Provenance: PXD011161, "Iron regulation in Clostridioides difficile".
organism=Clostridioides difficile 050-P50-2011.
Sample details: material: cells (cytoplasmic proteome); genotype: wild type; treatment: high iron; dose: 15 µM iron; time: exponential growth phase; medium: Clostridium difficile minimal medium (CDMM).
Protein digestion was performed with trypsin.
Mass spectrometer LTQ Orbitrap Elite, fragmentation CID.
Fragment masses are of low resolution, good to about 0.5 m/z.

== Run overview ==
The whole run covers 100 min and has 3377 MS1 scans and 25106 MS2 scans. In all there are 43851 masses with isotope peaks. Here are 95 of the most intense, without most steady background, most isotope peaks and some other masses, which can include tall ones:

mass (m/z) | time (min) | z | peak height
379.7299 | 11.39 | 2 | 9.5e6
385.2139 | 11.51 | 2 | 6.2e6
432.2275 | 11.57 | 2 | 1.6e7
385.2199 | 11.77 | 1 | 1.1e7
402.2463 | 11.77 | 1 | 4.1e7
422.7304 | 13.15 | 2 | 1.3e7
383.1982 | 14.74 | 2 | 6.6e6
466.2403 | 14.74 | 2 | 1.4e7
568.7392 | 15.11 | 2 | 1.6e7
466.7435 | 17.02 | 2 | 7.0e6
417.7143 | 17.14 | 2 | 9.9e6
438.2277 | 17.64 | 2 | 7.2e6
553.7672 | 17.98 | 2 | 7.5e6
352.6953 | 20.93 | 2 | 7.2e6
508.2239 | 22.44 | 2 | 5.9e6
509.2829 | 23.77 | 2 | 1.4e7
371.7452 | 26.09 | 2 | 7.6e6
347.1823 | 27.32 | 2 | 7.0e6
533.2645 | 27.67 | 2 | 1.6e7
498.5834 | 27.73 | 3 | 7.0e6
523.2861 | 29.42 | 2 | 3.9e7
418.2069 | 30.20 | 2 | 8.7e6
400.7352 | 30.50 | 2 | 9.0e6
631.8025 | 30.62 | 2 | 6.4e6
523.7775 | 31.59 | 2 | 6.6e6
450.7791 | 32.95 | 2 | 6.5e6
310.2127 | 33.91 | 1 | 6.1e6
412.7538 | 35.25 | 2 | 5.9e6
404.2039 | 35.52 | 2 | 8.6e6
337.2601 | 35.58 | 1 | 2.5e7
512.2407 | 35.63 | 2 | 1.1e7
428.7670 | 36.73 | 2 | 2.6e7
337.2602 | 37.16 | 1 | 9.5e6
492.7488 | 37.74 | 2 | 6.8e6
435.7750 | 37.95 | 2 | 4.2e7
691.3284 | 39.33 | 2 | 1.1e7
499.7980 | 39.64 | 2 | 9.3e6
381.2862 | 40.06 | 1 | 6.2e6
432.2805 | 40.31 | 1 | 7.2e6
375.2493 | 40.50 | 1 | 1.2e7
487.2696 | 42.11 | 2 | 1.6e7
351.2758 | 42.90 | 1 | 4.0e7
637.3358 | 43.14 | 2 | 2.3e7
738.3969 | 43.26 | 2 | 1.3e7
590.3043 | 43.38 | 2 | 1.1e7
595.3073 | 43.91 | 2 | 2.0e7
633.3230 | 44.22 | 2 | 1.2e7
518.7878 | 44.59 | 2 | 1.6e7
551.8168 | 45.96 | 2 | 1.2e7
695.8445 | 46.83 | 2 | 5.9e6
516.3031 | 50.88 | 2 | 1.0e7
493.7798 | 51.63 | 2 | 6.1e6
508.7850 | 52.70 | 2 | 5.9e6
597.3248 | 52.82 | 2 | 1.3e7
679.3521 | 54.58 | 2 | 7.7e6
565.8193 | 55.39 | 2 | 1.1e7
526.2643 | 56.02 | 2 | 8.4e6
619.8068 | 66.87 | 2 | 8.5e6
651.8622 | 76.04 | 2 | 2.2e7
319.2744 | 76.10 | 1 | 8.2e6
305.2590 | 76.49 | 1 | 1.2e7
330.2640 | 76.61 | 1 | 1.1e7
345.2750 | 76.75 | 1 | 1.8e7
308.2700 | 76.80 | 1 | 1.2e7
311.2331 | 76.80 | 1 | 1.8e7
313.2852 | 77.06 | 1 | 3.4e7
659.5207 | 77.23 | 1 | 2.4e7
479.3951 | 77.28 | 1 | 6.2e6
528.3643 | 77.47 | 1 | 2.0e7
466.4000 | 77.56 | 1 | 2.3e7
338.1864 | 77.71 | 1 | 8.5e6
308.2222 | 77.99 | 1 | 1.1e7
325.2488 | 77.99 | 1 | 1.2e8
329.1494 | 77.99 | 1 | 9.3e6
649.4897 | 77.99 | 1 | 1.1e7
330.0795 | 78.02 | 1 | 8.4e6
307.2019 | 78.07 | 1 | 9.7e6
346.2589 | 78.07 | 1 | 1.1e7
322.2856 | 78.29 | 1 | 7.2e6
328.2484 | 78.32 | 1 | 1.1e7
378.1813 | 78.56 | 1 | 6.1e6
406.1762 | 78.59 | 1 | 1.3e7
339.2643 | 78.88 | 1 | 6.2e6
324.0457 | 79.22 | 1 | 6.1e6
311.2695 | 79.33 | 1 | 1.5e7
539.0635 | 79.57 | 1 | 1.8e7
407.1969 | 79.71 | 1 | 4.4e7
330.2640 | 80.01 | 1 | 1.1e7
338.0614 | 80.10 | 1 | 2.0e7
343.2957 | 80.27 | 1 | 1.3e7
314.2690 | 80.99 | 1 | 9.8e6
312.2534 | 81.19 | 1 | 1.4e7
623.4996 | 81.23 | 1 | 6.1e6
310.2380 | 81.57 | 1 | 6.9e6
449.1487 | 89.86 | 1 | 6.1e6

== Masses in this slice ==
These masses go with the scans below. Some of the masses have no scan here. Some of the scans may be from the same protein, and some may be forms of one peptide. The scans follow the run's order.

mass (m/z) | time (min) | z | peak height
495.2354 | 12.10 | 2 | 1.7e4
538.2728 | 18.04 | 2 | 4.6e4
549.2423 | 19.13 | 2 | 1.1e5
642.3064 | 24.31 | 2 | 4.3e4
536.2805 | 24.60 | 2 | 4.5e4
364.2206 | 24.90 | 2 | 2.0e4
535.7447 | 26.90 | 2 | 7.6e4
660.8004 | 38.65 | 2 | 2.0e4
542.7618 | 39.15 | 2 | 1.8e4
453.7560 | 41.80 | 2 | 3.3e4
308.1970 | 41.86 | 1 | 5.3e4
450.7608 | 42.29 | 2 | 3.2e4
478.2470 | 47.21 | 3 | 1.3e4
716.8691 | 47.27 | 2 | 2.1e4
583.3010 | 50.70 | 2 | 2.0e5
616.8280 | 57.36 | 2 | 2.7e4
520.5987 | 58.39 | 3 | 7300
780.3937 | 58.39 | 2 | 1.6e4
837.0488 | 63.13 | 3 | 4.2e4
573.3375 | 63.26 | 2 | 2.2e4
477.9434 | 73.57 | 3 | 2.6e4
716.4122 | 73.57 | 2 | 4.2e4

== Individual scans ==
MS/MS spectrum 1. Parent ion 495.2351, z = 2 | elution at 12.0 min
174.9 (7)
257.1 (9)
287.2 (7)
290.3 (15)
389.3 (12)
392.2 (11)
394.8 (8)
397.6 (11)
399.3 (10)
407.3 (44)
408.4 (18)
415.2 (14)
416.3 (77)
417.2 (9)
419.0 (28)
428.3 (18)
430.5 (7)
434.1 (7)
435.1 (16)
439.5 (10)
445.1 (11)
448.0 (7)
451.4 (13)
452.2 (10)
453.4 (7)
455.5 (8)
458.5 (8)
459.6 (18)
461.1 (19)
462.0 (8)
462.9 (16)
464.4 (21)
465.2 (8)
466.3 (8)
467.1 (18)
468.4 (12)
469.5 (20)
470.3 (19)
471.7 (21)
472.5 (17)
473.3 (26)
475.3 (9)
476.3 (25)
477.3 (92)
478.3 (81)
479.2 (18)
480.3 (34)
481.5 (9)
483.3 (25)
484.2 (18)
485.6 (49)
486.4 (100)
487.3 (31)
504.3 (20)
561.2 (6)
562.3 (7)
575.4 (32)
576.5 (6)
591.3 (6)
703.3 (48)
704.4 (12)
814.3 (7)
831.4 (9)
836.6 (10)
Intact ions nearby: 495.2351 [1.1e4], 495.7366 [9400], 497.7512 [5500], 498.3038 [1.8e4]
Peptide candidates:
  SAQQADVDR - 0.99
From: ABC transporter permease (macB_1, A0AB74QDX3)
Marked peaks:
m/z 290.3: y2
m/z 389.3: y3
m/z 504.3: y4
m/z 575.4: y5
m/z 703.3: y6
m/z 831.4: y7
m/z 416.3: y7 2+
m/z 287.2: b3
m/z 415.2: b4
m/z 814.3: y7-NH3
m/z 486.4: precursor-H2O 2+
m/z 576.5: y5 isotope
m/z 704.4: y6 isotope

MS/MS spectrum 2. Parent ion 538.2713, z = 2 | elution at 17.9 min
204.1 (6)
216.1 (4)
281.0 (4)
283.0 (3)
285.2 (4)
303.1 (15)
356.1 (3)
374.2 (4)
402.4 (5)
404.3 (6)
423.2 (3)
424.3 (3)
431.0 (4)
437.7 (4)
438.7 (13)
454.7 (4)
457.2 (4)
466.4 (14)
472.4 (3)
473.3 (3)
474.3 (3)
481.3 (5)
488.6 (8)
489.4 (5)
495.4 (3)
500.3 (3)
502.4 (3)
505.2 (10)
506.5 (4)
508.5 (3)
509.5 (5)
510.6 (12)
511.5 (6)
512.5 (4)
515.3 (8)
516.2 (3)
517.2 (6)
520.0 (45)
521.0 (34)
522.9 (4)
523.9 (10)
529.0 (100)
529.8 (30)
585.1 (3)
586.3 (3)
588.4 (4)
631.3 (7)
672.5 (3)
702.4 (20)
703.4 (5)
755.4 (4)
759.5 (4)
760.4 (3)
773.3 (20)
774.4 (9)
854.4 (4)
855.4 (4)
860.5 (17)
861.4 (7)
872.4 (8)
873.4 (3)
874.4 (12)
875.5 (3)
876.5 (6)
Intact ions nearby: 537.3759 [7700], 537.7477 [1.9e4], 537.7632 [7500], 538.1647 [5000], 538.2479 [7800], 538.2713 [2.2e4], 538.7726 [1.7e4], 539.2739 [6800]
Peptide candidates:
  SGASANDAVVGK - 0.99
From: C40 family peptidase (KRQ00_003065, A0A9P3U2I8)
Marked peaks:
m/z 204.1: y2
m/z 402.4: y4
m/z 473.3: y5
m/z 588.4: y6
m/z 702.4: y7
m/z 860.5: y9
m/z 466.4: y10 2+
m/z 216.1: b3
m/z 374.2: b5
m/z 872.4: b10
m/z 356.1: b5-H2O
m/z 586.3: b7-NH3
m/z 854.4: b10-H2O
m/z 303.1: b4 or y3
m/z 773.3: b9 or y8
m/z 529.0: precursor-H2O 2+
m/z 703.4: y7 isotope
m/z 861.4: y9 isotope
m/z 873.4: b10 isotope

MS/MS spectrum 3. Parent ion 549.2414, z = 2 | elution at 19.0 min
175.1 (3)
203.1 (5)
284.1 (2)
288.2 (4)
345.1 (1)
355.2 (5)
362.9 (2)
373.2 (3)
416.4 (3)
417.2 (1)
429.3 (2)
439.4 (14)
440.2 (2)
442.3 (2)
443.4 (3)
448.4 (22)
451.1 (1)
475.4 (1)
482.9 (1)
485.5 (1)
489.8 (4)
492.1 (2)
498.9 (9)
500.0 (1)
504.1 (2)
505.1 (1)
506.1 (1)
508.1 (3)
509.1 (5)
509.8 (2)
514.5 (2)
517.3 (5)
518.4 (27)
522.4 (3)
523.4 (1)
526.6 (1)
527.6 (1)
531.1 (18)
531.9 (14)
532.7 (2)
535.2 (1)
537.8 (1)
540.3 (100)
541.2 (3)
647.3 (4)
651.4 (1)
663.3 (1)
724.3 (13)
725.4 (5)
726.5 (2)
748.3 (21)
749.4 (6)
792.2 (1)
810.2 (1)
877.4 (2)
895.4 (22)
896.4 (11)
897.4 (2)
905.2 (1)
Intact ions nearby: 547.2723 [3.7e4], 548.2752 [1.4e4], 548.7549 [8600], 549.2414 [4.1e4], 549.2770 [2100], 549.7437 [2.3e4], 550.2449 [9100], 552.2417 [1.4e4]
Peptide candidates:
  TTM[Oxidation]TDDEIR - 0.99
From: peptidylprolyl isomerase (prsA, A0A069ATU8)
Marked peaks:
m/z 288.2: y2
m/z 647.3: y5
m/z 748.3: y6
m/z 895.4: y7
m/z 448.4: y7 2+
m/z 498.9: y8 2+
m/z 203.1: b2
m/z 439.4: y7-H2O 2+
m/z 489.8: y8-H2O 2+
m/z 540.3: precursor-H2O 2+
m/z 749.4: y6 isotope
m/z 896.4: y7 isotope

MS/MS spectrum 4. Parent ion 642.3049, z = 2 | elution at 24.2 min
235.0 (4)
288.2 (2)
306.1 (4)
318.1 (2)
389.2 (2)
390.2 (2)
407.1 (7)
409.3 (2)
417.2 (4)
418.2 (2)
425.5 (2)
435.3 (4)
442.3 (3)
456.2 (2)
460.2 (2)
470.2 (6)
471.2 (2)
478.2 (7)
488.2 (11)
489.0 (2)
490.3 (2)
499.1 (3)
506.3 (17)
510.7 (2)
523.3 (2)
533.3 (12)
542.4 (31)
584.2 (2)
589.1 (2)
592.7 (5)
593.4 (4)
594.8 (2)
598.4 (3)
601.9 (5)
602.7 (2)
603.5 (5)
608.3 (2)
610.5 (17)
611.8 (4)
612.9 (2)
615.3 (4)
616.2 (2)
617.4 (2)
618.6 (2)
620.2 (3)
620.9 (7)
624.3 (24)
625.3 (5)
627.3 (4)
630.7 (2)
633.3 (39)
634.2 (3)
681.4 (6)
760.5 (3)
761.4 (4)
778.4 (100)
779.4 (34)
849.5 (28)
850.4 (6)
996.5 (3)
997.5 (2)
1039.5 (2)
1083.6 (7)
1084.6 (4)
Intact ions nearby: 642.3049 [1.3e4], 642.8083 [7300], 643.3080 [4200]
Peptide candidates:
  VTSM[Oxidation]APGTNYAR - 0.99
From: C40 family peptidase (KRQ00_003065, A0A9P3U2I8)
Marked peaks:
m/z 409.3: y3
m/z 523.3: y4
m/z 624.3: y5
m/z 681.4: y6
m/z 778.4: y7
m/z 849.5: y8
m/z 996.5: y9
m/z 1083.6: y10
m/z 542.4: y10 2+
m/z 288.2: b3
m/z 435.3: b4
m/z 506.3: b5
m/z 760.5: y7-H2O
m/z 533.3: y10-H2O 2+
m/z 417.2: b4-H2O
m/z 488.2: b5-H2O
m/z 478.2: a5
m/z 633.3: precursor-H2O 2+
m/z 418.2: b4-H2O isotope
m/z 489.0: b5-H2O isotope
m/z 625.3: y5 isotope
m/z 779.4: y7 isotope
m/z 850.4: y8 isotope
m/z 997.5: y9 isotope
m/z 1084.6: y10 isotope

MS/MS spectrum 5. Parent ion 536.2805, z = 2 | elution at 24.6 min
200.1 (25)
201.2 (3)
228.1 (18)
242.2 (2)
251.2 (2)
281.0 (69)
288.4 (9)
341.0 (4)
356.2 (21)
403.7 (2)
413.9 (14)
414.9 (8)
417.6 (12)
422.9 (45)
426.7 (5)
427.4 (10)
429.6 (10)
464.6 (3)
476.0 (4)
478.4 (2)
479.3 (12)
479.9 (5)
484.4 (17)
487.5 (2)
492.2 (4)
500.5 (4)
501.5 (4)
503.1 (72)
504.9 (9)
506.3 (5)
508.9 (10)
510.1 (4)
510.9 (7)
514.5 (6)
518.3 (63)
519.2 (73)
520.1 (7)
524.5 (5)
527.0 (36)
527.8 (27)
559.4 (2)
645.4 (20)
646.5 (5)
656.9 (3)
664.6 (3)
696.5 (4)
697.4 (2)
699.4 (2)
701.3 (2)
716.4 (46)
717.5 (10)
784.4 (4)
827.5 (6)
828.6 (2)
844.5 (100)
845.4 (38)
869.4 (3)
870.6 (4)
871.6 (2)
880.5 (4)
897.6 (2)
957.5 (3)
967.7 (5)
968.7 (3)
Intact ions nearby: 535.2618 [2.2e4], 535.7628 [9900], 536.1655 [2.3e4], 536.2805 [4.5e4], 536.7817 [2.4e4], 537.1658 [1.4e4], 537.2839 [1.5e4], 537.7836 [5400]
Peptide candidates:
  NIQANNELR - 0.99
From: Ion-translocating oxidoreductase complex subunit G (rnfG, A0AB74QAF6)
Marked peaks:
m/z 288.4: y2
m/z 645.4: y5
m/z 716.4: y6
m/z 844.5: y7
m/z 422.9: y7 2+
m/z 957.5: y8
m/z 479.3: y8 2+
m/z 228.1: b2
m/z 356.2: b3
m/z 427.4: b4
m/z 784.4: b7
m/z 897.6: b8
m/z 699.4: y6-NH3
m/z 827.5: y7-NH3
m/z 413.9: y7-H2O 2+
m/z 880.5: b8-NH3
m/z 200.1: a2
m/z 527.0: precursor-H2O 2+
m/z 646.5: y5 isotope
m/z 717.5: y6 isotope
m/z 828.6: y7-NH3 isotope
m/z 845.4: y7 isotope

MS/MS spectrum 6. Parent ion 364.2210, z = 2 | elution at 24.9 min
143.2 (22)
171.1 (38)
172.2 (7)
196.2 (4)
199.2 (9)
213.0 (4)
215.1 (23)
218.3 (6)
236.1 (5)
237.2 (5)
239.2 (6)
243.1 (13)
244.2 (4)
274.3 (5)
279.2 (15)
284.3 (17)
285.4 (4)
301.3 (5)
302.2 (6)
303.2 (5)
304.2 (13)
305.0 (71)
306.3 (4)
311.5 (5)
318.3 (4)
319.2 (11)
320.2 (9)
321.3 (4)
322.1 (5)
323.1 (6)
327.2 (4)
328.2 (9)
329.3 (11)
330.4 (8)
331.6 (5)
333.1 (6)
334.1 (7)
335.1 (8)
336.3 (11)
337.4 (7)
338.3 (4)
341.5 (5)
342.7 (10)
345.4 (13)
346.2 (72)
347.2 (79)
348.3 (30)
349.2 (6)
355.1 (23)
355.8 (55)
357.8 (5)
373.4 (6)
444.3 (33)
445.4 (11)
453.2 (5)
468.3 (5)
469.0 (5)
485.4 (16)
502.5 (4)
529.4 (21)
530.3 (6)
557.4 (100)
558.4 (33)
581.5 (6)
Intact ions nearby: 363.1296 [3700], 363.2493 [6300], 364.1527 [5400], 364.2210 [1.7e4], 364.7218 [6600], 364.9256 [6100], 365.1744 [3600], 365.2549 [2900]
Peptide candidates:
  AVLPEAK - 0.99
From: Ion-translocating oxidoreductase complex subunit G (rnfG, A0AB74QAF6)
Marked peaks:
m/z 218.3: y2
m/z 347.2: y3
m/z 444.3: y4
m/z 557.4: y5
m/z 279.2: y5 2+
m/z 171.1: b2
m/z 284.3: b3
m/z 581.5: b6
m/z 143.2: a2
m/z 445.4: y4 isotope
m/z 558.4: y5 isotope

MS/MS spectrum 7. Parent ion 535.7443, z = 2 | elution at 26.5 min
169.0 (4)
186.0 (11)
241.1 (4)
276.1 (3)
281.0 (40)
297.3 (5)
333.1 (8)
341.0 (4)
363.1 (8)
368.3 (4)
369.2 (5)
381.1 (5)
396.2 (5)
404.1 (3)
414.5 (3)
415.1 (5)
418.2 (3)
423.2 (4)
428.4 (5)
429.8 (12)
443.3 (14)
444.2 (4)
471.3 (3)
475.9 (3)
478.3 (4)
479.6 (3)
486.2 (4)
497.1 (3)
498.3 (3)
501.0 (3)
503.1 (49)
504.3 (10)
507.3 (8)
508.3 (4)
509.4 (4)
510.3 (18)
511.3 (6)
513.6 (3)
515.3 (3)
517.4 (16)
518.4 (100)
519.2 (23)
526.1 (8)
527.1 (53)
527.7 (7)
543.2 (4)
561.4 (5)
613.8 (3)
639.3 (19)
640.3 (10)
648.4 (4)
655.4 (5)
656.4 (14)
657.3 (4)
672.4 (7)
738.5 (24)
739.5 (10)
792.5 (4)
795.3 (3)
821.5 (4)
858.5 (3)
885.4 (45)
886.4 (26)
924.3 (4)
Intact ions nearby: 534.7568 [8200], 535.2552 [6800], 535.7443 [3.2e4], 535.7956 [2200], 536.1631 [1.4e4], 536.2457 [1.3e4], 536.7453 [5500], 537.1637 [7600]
Peptide candidates:
  GQM[Oxidation]VESFEK - 0.99
From: peptidylprolyl isomerase (prsA, A0A069ATU8)
Marked peaks:
m/z 276.1: y2
m/z 423.2: y3
m/z 510.3: y4
m/z 639.3: y5
m/z 738.5: y6
m/z 885.4: y7
m/z 443.3: y7 2+
m/z 507.3: y8 2+
m/z 186.0: b2
m/z 333.1: b3
m/z 648.4: b6
m/z 795.3: b7
m/z 924.3: b8
m/z 169.0: b2-NH3
m/z 415.1: b4-NH3
m/z 543.2: b5-H2O
m/z 527.1: precursor-H2O 2+
m/z 511.3: y4 isotope
m/z 640.3: y5 isotope
m/z 739.5: y6 isotope
m/z 886.4: y7 isotope

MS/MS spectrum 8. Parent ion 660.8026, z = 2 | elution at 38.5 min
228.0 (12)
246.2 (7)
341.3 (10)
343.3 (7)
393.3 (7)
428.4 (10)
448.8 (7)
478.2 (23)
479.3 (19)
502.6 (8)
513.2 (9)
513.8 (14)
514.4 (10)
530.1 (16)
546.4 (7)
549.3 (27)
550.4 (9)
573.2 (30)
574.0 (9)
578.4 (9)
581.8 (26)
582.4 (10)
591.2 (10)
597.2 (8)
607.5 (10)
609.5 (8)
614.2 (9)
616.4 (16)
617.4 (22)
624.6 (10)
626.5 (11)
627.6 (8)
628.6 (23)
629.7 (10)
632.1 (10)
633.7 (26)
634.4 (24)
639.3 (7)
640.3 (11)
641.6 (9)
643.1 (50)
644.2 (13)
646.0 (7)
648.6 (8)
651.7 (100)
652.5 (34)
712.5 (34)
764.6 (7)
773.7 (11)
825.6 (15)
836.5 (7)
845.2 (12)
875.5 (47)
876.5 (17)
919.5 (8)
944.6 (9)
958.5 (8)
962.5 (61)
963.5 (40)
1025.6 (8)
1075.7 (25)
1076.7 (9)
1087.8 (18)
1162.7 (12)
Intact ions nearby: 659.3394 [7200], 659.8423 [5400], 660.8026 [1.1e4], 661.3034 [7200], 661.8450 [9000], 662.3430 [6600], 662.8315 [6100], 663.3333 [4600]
Peptide candidates:
  SASLSYYADESK - 0.99
From: Pilin protein (CD630_23050, Q185H8)
Marked peaks:
m/z 478.2: y4
m/z 549.3: y5
m/z 712.5: y6
m/z 875.5: y7
m/z 962.5: y8
m/z 1075.7: y9
m/z 1162.7: y10
m/z 581.8: y10 2+
m/z 617.4: y11 2+
m/z 246.2: b3
m/z 609.5: b6
m/z 958.5: b9
m/z 1087.8: b10
m/z 944.6: y8-H2O
m/z 341.3: b4-H2O
m/z 428.4: b5-H2O
m/z 825.6: b8-H2O
m/z 651.7: precursor-H2O 2+
m/z 550.4: y5 isotope
m/z 876.5: y7 isotope
m/z 963.5: y8 isotope
m/z 1076.7: y9 isotope

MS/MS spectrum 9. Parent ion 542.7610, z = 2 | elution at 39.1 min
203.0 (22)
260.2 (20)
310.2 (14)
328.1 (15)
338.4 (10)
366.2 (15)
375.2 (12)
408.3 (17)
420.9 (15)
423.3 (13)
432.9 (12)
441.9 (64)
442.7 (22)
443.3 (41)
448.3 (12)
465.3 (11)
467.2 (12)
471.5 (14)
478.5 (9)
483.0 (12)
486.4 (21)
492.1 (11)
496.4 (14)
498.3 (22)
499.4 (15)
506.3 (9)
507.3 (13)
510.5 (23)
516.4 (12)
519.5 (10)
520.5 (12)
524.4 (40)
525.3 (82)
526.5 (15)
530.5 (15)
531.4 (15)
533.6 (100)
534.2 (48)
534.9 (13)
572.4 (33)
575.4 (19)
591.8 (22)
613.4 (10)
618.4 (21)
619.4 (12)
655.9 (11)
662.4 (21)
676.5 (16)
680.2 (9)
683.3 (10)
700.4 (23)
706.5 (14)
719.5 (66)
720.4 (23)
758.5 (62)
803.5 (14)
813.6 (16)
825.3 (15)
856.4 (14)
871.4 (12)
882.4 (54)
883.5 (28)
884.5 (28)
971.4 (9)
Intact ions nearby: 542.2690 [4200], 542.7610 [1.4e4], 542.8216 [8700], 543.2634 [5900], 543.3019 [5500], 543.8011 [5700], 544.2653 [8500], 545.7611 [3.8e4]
Peptide candidates:
  SDYGSSIDIK - 0.99
From: Pilin protein (CD630_23050, Q185H8)
Marked peaks:
m/z 260.2: y2
m/z 375.2: y3
m/z 575.4: y5
m/z 662.4: y6
m/z 719.5: y7
m/z 882.4: y8
m/z 441.9: y8 2+
m/z 203.0: b2
m/z 366.2: b3
m/z 423.3: b4
m/z 825.3: b8
m/z 492.1: b5-H2O
m/z 533.6: precursor-H2O 2+
m/z 720.4: y7 isotope
m/z 883.5: y8 isotope

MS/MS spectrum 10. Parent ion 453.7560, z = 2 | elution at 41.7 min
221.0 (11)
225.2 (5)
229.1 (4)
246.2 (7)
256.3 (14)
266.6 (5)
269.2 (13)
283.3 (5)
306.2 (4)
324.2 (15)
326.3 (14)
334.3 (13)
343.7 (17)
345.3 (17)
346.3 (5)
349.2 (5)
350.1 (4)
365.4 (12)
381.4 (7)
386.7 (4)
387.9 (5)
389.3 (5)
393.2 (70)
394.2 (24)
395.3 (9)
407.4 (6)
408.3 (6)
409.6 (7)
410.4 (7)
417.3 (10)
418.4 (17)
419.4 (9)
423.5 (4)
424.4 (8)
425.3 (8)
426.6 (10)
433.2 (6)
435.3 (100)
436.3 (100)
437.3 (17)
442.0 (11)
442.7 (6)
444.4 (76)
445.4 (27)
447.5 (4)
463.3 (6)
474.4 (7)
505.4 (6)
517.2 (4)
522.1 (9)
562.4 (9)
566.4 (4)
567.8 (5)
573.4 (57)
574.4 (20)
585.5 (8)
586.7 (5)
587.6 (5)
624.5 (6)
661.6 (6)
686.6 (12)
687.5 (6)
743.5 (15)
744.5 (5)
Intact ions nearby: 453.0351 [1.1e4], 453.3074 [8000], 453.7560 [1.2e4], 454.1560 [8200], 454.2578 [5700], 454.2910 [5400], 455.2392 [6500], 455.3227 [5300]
Peptide candidates:
  YGIEVVAR - 0.99
From: N5-carboxyaminoimidazole ribonucleotide mutase (purE, Q18CV6)
Marked peaks:
m/z 246.2: y2
m/z 345.3: y3
m/z 444.4: y4
m/z 573.4: y5
m/z 686.6: y6
m/z 743.5: y7
m/z 221.0: b2
m/z 334.3: b3
m/z 463.3: b4
m/z 562.4: b5
m/z 661.6: b6
m/z 306.2: a3
m/z 445.4: y4 isotope
m/z 574.4: y5 isotope
m/z 687.5: y6 isotope
m/z 744.5: y7 isotope

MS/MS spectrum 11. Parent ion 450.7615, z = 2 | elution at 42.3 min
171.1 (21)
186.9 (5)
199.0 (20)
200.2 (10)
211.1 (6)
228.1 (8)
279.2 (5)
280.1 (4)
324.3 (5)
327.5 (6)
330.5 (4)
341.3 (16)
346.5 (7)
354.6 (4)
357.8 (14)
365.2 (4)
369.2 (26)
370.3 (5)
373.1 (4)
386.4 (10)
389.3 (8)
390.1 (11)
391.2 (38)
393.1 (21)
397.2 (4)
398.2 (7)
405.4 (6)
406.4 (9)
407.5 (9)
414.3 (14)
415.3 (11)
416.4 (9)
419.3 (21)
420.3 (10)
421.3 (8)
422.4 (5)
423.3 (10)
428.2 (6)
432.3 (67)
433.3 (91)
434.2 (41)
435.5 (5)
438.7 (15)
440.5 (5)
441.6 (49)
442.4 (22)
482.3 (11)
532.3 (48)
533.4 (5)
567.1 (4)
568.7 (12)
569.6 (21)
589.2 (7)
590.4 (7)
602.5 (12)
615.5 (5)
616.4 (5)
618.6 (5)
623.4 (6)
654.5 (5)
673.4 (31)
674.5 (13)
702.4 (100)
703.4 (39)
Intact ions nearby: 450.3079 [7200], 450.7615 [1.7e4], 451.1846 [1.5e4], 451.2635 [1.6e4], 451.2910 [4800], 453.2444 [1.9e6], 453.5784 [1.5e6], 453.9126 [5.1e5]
Peptide candidates:
  VVGILEDR - 0.80
  something unlisted - 0.20
From: ABC transporter permease (macB_1, A0AB74QDX3), if the peptide is right
Marked peaks:
m/z 419.3: y3
m/z 532.3: y4
m/z 702.4: y6
m/z 199.0: b2
m/z 369.2: b4
m/z 482.3: b5
m/z 171.1: a2
m/z 228.1: a3
m/z 441.6: precursor-H2O 2+
m/z 370.3: b4 isotope
m/z 533.4: y4 isotope
m/z 703.4: y6 isotope

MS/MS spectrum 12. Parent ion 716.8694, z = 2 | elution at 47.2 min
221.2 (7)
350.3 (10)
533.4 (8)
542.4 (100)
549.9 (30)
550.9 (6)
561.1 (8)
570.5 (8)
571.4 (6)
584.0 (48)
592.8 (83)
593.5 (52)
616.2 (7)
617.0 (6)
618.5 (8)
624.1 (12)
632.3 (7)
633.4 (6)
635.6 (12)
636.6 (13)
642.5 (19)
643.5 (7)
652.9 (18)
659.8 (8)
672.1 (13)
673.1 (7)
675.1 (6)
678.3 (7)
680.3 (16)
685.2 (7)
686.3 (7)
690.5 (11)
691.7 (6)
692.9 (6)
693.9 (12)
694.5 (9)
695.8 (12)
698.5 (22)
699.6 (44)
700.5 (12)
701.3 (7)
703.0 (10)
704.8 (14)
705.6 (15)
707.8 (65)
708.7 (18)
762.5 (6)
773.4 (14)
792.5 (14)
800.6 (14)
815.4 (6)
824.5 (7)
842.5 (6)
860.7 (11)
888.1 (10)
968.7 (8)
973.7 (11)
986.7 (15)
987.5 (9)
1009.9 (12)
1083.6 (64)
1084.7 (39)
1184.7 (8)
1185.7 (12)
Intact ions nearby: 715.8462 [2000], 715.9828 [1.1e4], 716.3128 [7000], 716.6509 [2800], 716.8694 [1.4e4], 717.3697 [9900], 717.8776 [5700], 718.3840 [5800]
Peptide candidates:
  TFTPGEGTPAVDIK - 0.99
From: ABC transporter permease (macB_1, A0AB74QDX3)
Marked peaks:
m/z 642.5: y6
m/z 800.6: y8
m/z 986.7: y10
m/z 1083.6: y11
m/z 542.4: y11 2+
m/z 1184.7: y12
m/z 592.8: y12 2+
m/z 350.3: b3
m/z 690.5: b7
m/z 584.0: y12-H2O 2+
m/z 773.4: b8-H2O
m/z 221.2: a2
m/z 707.8: precursor-H2O 2+
m/z 643.5: y6 isotope
m/z 987.5: y10 isotope
m/z 1084.7: y11 isotope

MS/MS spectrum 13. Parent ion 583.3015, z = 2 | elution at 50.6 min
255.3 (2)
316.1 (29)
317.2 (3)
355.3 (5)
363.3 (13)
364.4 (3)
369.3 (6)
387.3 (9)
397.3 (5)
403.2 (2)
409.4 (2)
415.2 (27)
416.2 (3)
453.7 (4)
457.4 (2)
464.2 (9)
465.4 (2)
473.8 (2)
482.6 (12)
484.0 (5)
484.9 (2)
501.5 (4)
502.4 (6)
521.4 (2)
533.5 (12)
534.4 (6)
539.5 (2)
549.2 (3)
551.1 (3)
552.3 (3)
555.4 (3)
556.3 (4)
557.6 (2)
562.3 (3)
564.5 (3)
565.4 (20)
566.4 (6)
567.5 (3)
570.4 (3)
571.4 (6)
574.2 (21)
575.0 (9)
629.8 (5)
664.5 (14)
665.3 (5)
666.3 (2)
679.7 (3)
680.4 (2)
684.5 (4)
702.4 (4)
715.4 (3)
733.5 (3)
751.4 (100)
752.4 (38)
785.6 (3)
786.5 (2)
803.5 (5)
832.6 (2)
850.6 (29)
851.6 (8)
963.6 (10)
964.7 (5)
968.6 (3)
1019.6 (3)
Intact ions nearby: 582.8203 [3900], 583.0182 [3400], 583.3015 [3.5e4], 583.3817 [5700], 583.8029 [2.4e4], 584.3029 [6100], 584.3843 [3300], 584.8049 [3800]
Peptide candidates:
  SDLVSSLTSEK - 0.99
From: peptidylprolyl isomerase (prsA, A0A069ATU8)
Marked peaks:
m/z 363.3: y3
m/z 464.2: y4
m/z 664.5: y6
m/z 751.4: y7
m/z 850.6: y8
m/z 963.6: y9
m/z 482.6: y9 2+
m/z 316.1: b3
m/z 415.2: b4
m/z 502.4: b5
m/z 702.4: b7
m/z 803.5: b8
m/z 1019.6: b10
m/z 733.5: y7-H2O
m/z 397.3: b4-H2O
m/z 571.4: b6-H2O
m/z 684.5: b7-H2O
m/z 387.3: a4
m/z 574.2: precursor-H2O 2+
m/z 364.4: y3 isotope
m/z 416.2: b4 isotope
m/z 465.4: y4 isotope
m/z 665.3: y6 isotope
m/z 752.4: y7 isotope
m/z 851.6: y8 isotope
m/z 964.7: y9 isotope

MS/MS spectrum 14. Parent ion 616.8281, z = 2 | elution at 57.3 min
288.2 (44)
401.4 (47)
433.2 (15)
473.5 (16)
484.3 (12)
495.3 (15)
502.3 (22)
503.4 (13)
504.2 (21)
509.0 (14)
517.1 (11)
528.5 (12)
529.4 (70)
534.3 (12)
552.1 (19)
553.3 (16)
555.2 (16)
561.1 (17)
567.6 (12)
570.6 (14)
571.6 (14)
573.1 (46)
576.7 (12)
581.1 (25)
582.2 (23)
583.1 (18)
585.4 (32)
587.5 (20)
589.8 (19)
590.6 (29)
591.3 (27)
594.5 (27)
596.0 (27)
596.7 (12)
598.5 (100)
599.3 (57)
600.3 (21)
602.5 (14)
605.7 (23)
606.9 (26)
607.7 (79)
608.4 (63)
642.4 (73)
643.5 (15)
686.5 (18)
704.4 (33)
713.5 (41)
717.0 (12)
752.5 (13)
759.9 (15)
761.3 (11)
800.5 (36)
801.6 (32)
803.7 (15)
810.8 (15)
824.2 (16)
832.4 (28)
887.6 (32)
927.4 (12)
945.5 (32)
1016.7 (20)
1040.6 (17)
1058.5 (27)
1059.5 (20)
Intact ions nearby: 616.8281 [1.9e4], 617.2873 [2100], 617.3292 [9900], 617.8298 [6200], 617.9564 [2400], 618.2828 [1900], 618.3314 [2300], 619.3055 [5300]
Peptide candidates:
  ESADETAKIIR - 0.99
From: Sigma-54 dependent transcriptional regulator (ntrC, A0AB74R510)
Marked peaks:
m/z 401.4: y3
m/z 529.4: y4
m/z 1016.7: y9
m/z 509.0: y9 2+
m/z 704.4: b7
m/z 832.4: b8
m/z 1058.5: b10
m/z 927.4: b9-H2O
m/z 1040.6: b10-H2O
m/z 288.2: b3 or y2
m/z 473.5: y8 2+ or b9 2+
m/z 945.5: y8 or b9
m/z 607.7: precursor-H2O 2+
m/z 1059.5: b10 isotope

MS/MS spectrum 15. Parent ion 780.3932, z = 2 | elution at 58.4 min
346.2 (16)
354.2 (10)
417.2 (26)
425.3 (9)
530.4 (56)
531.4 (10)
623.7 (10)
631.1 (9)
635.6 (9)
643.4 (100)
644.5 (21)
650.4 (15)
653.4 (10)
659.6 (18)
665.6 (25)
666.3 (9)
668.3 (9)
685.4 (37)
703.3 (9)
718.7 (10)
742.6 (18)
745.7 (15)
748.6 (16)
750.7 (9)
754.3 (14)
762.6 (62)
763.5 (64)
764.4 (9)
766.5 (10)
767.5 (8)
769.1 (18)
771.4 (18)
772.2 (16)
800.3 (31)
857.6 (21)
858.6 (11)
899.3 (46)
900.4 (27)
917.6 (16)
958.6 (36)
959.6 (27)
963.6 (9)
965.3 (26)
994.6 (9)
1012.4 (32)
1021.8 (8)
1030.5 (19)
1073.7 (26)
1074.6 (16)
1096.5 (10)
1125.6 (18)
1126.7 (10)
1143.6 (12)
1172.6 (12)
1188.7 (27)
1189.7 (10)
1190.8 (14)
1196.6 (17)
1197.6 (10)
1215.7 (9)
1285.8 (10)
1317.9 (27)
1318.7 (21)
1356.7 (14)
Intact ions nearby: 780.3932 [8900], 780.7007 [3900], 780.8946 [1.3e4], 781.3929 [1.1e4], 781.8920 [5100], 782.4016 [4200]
Peptide candidates:
  EIEDDTDVIIAAAGK - 0.99
From: N5-carboxyaminoimidazole ribonucleotide mutase (purE, Q18CV6)
Marked peaks:
m/z 346.2: y4
m/z 417.2: y5
m/z 530.4: y6
m/z 643.4: y7
m/z 742.6: y8
m/z 857.6: y9
m/z 958.6: y10
m/z 1073.7: y11
m/z 1188.7: y12
m/z 703.3: b6
m/z 1030.5: b9
m/z 1143.6: b10
m/z 1285.8: b12
m/z 1356.7: b13
m/z 354.2: b3-H2O
m/z 685.4: b6-H2O
m/z 800.3: b7-H2O
m/z 899.3: b8-H2O
m/z 1012.4: b9-H2O
m/z 1125.6: b10-H2O
m/z 1196.6: b11-H2O
m/z 771.4: precursor-H2O 2+
m/z 531.4: y6 isotope
m/z 644.5: y7 isotope
m/z 858.6: y9 isotope
m/z 900.4: b8-H2O isotope
m/z 959.6: y10 isotope
m/z 1074.6: y11 isotope
m/z 1126.7: b10-H2O isotope
m/z 1189.7: y12 isotope
m/z 1197.6: b11-H2O isotope

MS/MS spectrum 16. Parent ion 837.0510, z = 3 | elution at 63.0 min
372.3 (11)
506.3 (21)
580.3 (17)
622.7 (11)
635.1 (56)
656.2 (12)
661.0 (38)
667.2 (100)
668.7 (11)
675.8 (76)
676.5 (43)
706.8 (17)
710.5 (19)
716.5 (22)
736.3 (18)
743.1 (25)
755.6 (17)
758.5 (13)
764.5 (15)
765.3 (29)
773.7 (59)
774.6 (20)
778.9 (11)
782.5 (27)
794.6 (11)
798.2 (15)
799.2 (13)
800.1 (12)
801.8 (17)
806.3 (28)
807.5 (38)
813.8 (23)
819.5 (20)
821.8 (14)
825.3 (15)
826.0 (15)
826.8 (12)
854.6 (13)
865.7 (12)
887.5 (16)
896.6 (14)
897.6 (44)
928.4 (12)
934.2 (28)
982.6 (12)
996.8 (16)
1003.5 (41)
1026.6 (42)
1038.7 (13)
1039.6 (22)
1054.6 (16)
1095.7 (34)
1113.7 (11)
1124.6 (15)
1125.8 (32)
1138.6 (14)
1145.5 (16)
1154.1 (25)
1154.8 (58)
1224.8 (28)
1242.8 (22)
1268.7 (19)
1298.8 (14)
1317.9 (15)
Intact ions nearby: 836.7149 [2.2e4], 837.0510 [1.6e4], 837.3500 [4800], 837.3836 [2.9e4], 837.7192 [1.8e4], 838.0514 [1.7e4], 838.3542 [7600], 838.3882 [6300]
Peptide candidates: unknown

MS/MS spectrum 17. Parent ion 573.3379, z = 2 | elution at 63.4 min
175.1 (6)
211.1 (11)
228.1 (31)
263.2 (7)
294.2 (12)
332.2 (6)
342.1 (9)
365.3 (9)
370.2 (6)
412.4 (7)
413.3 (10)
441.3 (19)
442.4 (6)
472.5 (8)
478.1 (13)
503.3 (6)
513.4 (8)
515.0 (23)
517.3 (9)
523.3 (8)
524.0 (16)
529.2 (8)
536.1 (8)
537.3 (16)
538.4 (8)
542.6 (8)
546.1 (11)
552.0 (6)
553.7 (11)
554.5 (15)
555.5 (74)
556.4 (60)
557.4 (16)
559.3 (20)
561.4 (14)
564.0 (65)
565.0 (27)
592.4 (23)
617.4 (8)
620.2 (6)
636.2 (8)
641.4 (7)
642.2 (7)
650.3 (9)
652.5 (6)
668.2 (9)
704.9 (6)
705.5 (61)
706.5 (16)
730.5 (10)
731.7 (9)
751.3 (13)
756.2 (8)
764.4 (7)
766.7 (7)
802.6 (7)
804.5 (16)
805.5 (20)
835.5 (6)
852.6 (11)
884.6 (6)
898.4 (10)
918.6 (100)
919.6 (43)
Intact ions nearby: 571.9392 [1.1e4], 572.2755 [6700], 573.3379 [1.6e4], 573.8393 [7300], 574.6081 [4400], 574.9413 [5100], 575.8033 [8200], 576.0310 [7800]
Peptide candidates:
  VQNVLNLAFK - 0.99
From: C40 family peptidase (KRQ00_003065, A0A9P3U2I8)
Marked peaks:
m/z 294.2: y2
m/z 365.3: y3
m/z 592.4: y5
m/z 705.5: y6
m/z 804.5: y7
m/z 918.6: y8
m/z 524.0: y9 2+
m/z 228.1: b2
m/z 342.1: b3
m/z 441.3: b4
m/z 554.5: b5
m/z 852.6: b8
m/z 211.1: b2-NH3
m/z 537.3: b5-NH3
m/z 650.3: b6-H2O
m/z 764.4: b7-NH3
m/z 835.5: b8-NH3
m/z 413.3: a4
m/z 564.0: precursor-H2O 2+
m/z 442.4: b4 isotope
m/z 538.4: b5-NH3 isotope
m/z 706.5: y6 isotope
m/z 919.6: y8 isotope

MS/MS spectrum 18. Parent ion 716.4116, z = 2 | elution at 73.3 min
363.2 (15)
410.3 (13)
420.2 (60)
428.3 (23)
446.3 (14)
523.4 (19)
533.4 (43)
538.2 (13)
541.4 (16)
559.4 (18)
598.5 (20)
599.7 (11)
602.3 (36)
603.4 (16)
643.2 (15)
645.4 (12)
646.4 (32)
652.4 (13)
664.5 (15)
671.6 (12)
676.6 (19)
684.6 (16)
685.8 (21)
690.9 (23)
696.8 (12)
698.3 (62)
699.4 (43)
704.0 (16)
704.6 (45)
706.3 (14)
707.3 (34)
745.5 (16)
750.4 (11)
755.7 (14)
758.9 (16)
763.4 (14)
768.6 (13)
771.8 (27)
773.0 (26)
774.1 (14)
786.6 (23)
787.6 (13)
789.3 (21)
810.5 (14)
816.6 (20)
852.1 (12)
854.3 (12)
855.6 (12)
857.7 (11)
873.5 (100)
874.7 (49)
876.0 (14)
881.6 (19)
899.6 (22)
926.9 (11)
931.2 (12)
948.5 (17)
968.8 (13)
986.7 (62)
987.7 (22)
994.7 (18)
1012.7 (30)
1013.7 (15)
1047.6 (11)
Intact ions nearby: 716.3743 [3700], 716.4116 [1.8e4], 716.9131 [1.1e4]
Peptide candidates:
  SGSTIIGAVLLGTSR - 0.99
From: Undecaprenyl-diphosphatase 1 (uppP1, Q18BJ5)
Marked peaks:
m/z 363.2: y3
m/z 420.2: y4
m/z 533.4: y5
m/z 646.4: y6
m/z 745.5: y7
m/z 816.6: y8
m/z 873.5: y9
m/z 986.7: y10
m/z 446.3: b5
m/z 559.4: b6
m/z 899.6: b10
m/z 1012.7: b11
m/z 428.3: b5-H2O
m/z 541.4: b6-H2O
m/z 881.6: b10-H2O
m/z 994.7: b11-H2O
m/z 707.3: precursor-H2O 2+
m/z 874.7: y9 isotope
m/z 987.7: y10 isotope
m/z 1013.7: b11 isotope

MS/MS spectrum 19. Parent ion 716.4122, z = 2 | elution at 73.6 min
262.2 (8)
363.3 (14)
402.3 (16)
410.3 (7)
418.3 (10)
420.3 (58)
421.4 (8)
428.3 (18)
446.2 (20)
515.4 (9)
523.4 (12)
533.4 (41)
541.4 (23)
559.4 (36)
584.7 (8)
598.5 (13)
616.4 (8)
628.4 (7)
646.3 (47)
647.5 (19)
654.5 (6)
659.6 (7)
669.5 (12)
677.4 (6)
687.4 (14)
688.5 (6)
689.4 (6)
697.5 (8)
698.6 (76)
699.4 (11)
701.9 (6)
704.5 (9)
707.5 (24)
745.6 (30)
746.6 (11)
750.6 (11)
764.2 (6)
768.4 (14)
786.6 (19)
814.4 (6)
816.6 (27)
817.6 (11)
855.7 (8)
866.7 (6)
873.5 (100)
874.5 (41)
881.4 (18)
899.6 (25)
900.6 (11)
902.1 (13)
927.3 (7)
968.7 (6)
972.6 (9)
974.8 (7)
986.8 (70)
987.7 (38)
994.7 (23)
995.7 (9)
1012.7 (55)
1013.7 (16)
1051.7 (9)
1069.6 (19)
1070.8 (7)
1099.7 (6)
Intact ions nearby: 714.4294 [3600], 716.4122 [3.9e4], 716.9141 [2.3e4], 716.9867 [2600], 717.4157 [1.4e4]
The same precursor as scan 18 and at about the same time. Recurring here: that scan's y3, y4, y5, y6, y7, y8, y9 and y10.
Peptide candidates:
  SGSTIIGAVLLGTSR - 0.99
From: Undecaprenyl-diphosphatase 1 (uppP1, Q18BJ5)
Marked peaks:
m/z 262.2: y2
m/z 363.3: y3
m/z 420.3: y4
m/z 533.4: y5
m/z 646.3: y6
m/z 745.6: y7
m/z 816.6: y8
m/z 873.5: y9
m/z 986.8: y10
m/z 1099.7: y11
m/z 446.2: b5
m/z 559.4: b6
m/z 616.4: b7
m/z 687.4: b8
m/z 786.6: b9
m/z 899.6: b10
m/z 1012.7: b11
m/z 1069.6: b12
m/z 402.3: y4-H2O
m/z 515.4: y5-H2O
m/z 628.4: y6-H2O
m/z 968.7: y10-H2O
m/z 428.3: b5-H2O
m/z 541.4: b6-H2O
m/z 598.5: b7-H2O
m/z 669.5: b8-H2O
m/z 768.4: b9-H2O
m/z 881.4: b10-H2O
m/z 994.7: b11-H2O
m/z 1051.7: b12-H2O
m/z 418.3: a5
m/z 659.6: a8
m/z 707.5: precursor-H2O 2+
m/z 421.4: y4 isotope
m/z 688.5: b8 isotope
m/z 746.6: y7 isotope
m/z 817.6: y8 isotope
m/z 874.5: y9 isotope
m/z 900.6: b10 isotope
m/z 987.7: y10 isotope
m/z 995.7: b11-H2O isotope
m/z 1013.7: b11 isotope
m/z 1070.8: b12 isotope

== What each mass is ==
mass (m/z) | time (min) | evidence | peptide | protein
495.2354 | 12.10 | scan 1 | SAQQADVDR | ABC transporter permease (A0AB74QDX3)
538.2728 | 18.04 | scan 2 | SGASANDAVVGK | C40 family peptidase (A0A9P3U2I8)
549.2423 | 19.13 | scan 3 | TTM[Oxidation]TDDEIR | prsA
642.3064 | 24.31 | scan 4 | VTSM[Oxidation]APGTNYAR | C40 family peptidase (A0A9P3U2I8)
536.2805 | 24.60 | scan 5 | NIQANNELR | rnfG
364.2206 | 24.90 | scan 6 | AVLPEAK | rnfG
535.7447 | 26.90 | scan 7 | GQM[Oxidation]VESFEK | prsA
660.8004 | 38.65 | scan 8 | SASLSYYADESK | Pilin protein (Q185H8)
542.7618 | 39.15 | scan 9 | SDYGSSIDIK | Pilin protein (Q185H8)
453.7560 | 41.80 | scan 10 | YGIEVVAR | purE
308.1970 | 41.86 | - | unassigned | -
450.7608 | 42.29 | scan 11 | VVGILEDR (uncertain) | ABC transporter permease (A0AB74QDX3), if the peptide is right
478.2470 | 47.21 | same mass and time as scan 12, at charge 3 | TFTPGEGTPAVDIK | ABC transporter permease (A0AB74QDX3)
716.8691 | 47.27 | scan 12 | TFTPGEGTPAVDIK | ABC transporter permease (A0AB74QDX3)
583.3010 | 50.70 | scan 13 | SDLVSSLTSEK | prsA
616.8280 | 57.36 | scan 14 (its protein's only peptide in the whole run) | ESADETAKIIR | ntrC (rests on one peptide)
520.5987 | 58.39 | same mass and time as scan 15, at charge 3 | EIEDDTDVIIAAAGK | purE
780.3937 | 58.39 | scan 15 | EIEDDTDVIIAAAGK | purE
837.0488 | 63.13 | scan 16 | unassigned | -
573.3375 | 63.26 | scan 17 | VQNVLNLAFK | C40 family peptidase (A0A9P3U2I8)
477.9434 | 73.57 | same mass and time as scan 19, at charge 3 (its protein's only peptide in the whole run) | SGSTIIGAVLLGTSR | uppP1 (rests on one peptide)
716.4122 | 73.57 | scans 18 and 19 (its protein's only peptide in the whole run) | SGSTIIGAVLLGTSR | uppP1 (rests on one peptide)

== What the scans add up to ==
- Scans 1 and 12: 2 peptides of ABC transporter permease (macB_1, A0AB74QDX3). These scans cover residues 42-50 and 591-604 of its 858 residues. Scan 11 may belong here too.
- Scans 2, 4 and 17: 3 peptides of C40 family peptidase (KRQ00_003065, A0A9P3U2I8). These scans cover residues 57-68, 114-123 and 214-225 of its 235 residues.
- Scans 3, 7 and 13: 3 peptides of peptidylprolyl isomerase (prsA, A0A069ATU8). These scans cover residues 118-126, 297-305 and 344-354 of its 380 residues.
- Scans 5 and 6: 2 peptides of Ion-translocating oxidoreductase complex subunit G (rnfG, A0AB74QAF6). These scans cover residues 37-45 and 47-53 of its 189 residues.
- Scans 8 and 9: 2 peptides of Pilin protein (CD630_23050, Q185H8). These scans cover residues 51-62 and 136-145 of its 164 residues.
- Scans 10 and 15: 2 peptides of N5-carboxyaminoimidazole ribonucleotide mutase (purE, Q18CV6). These scans cover residues 26-33 and 50-64 of its 158 residues.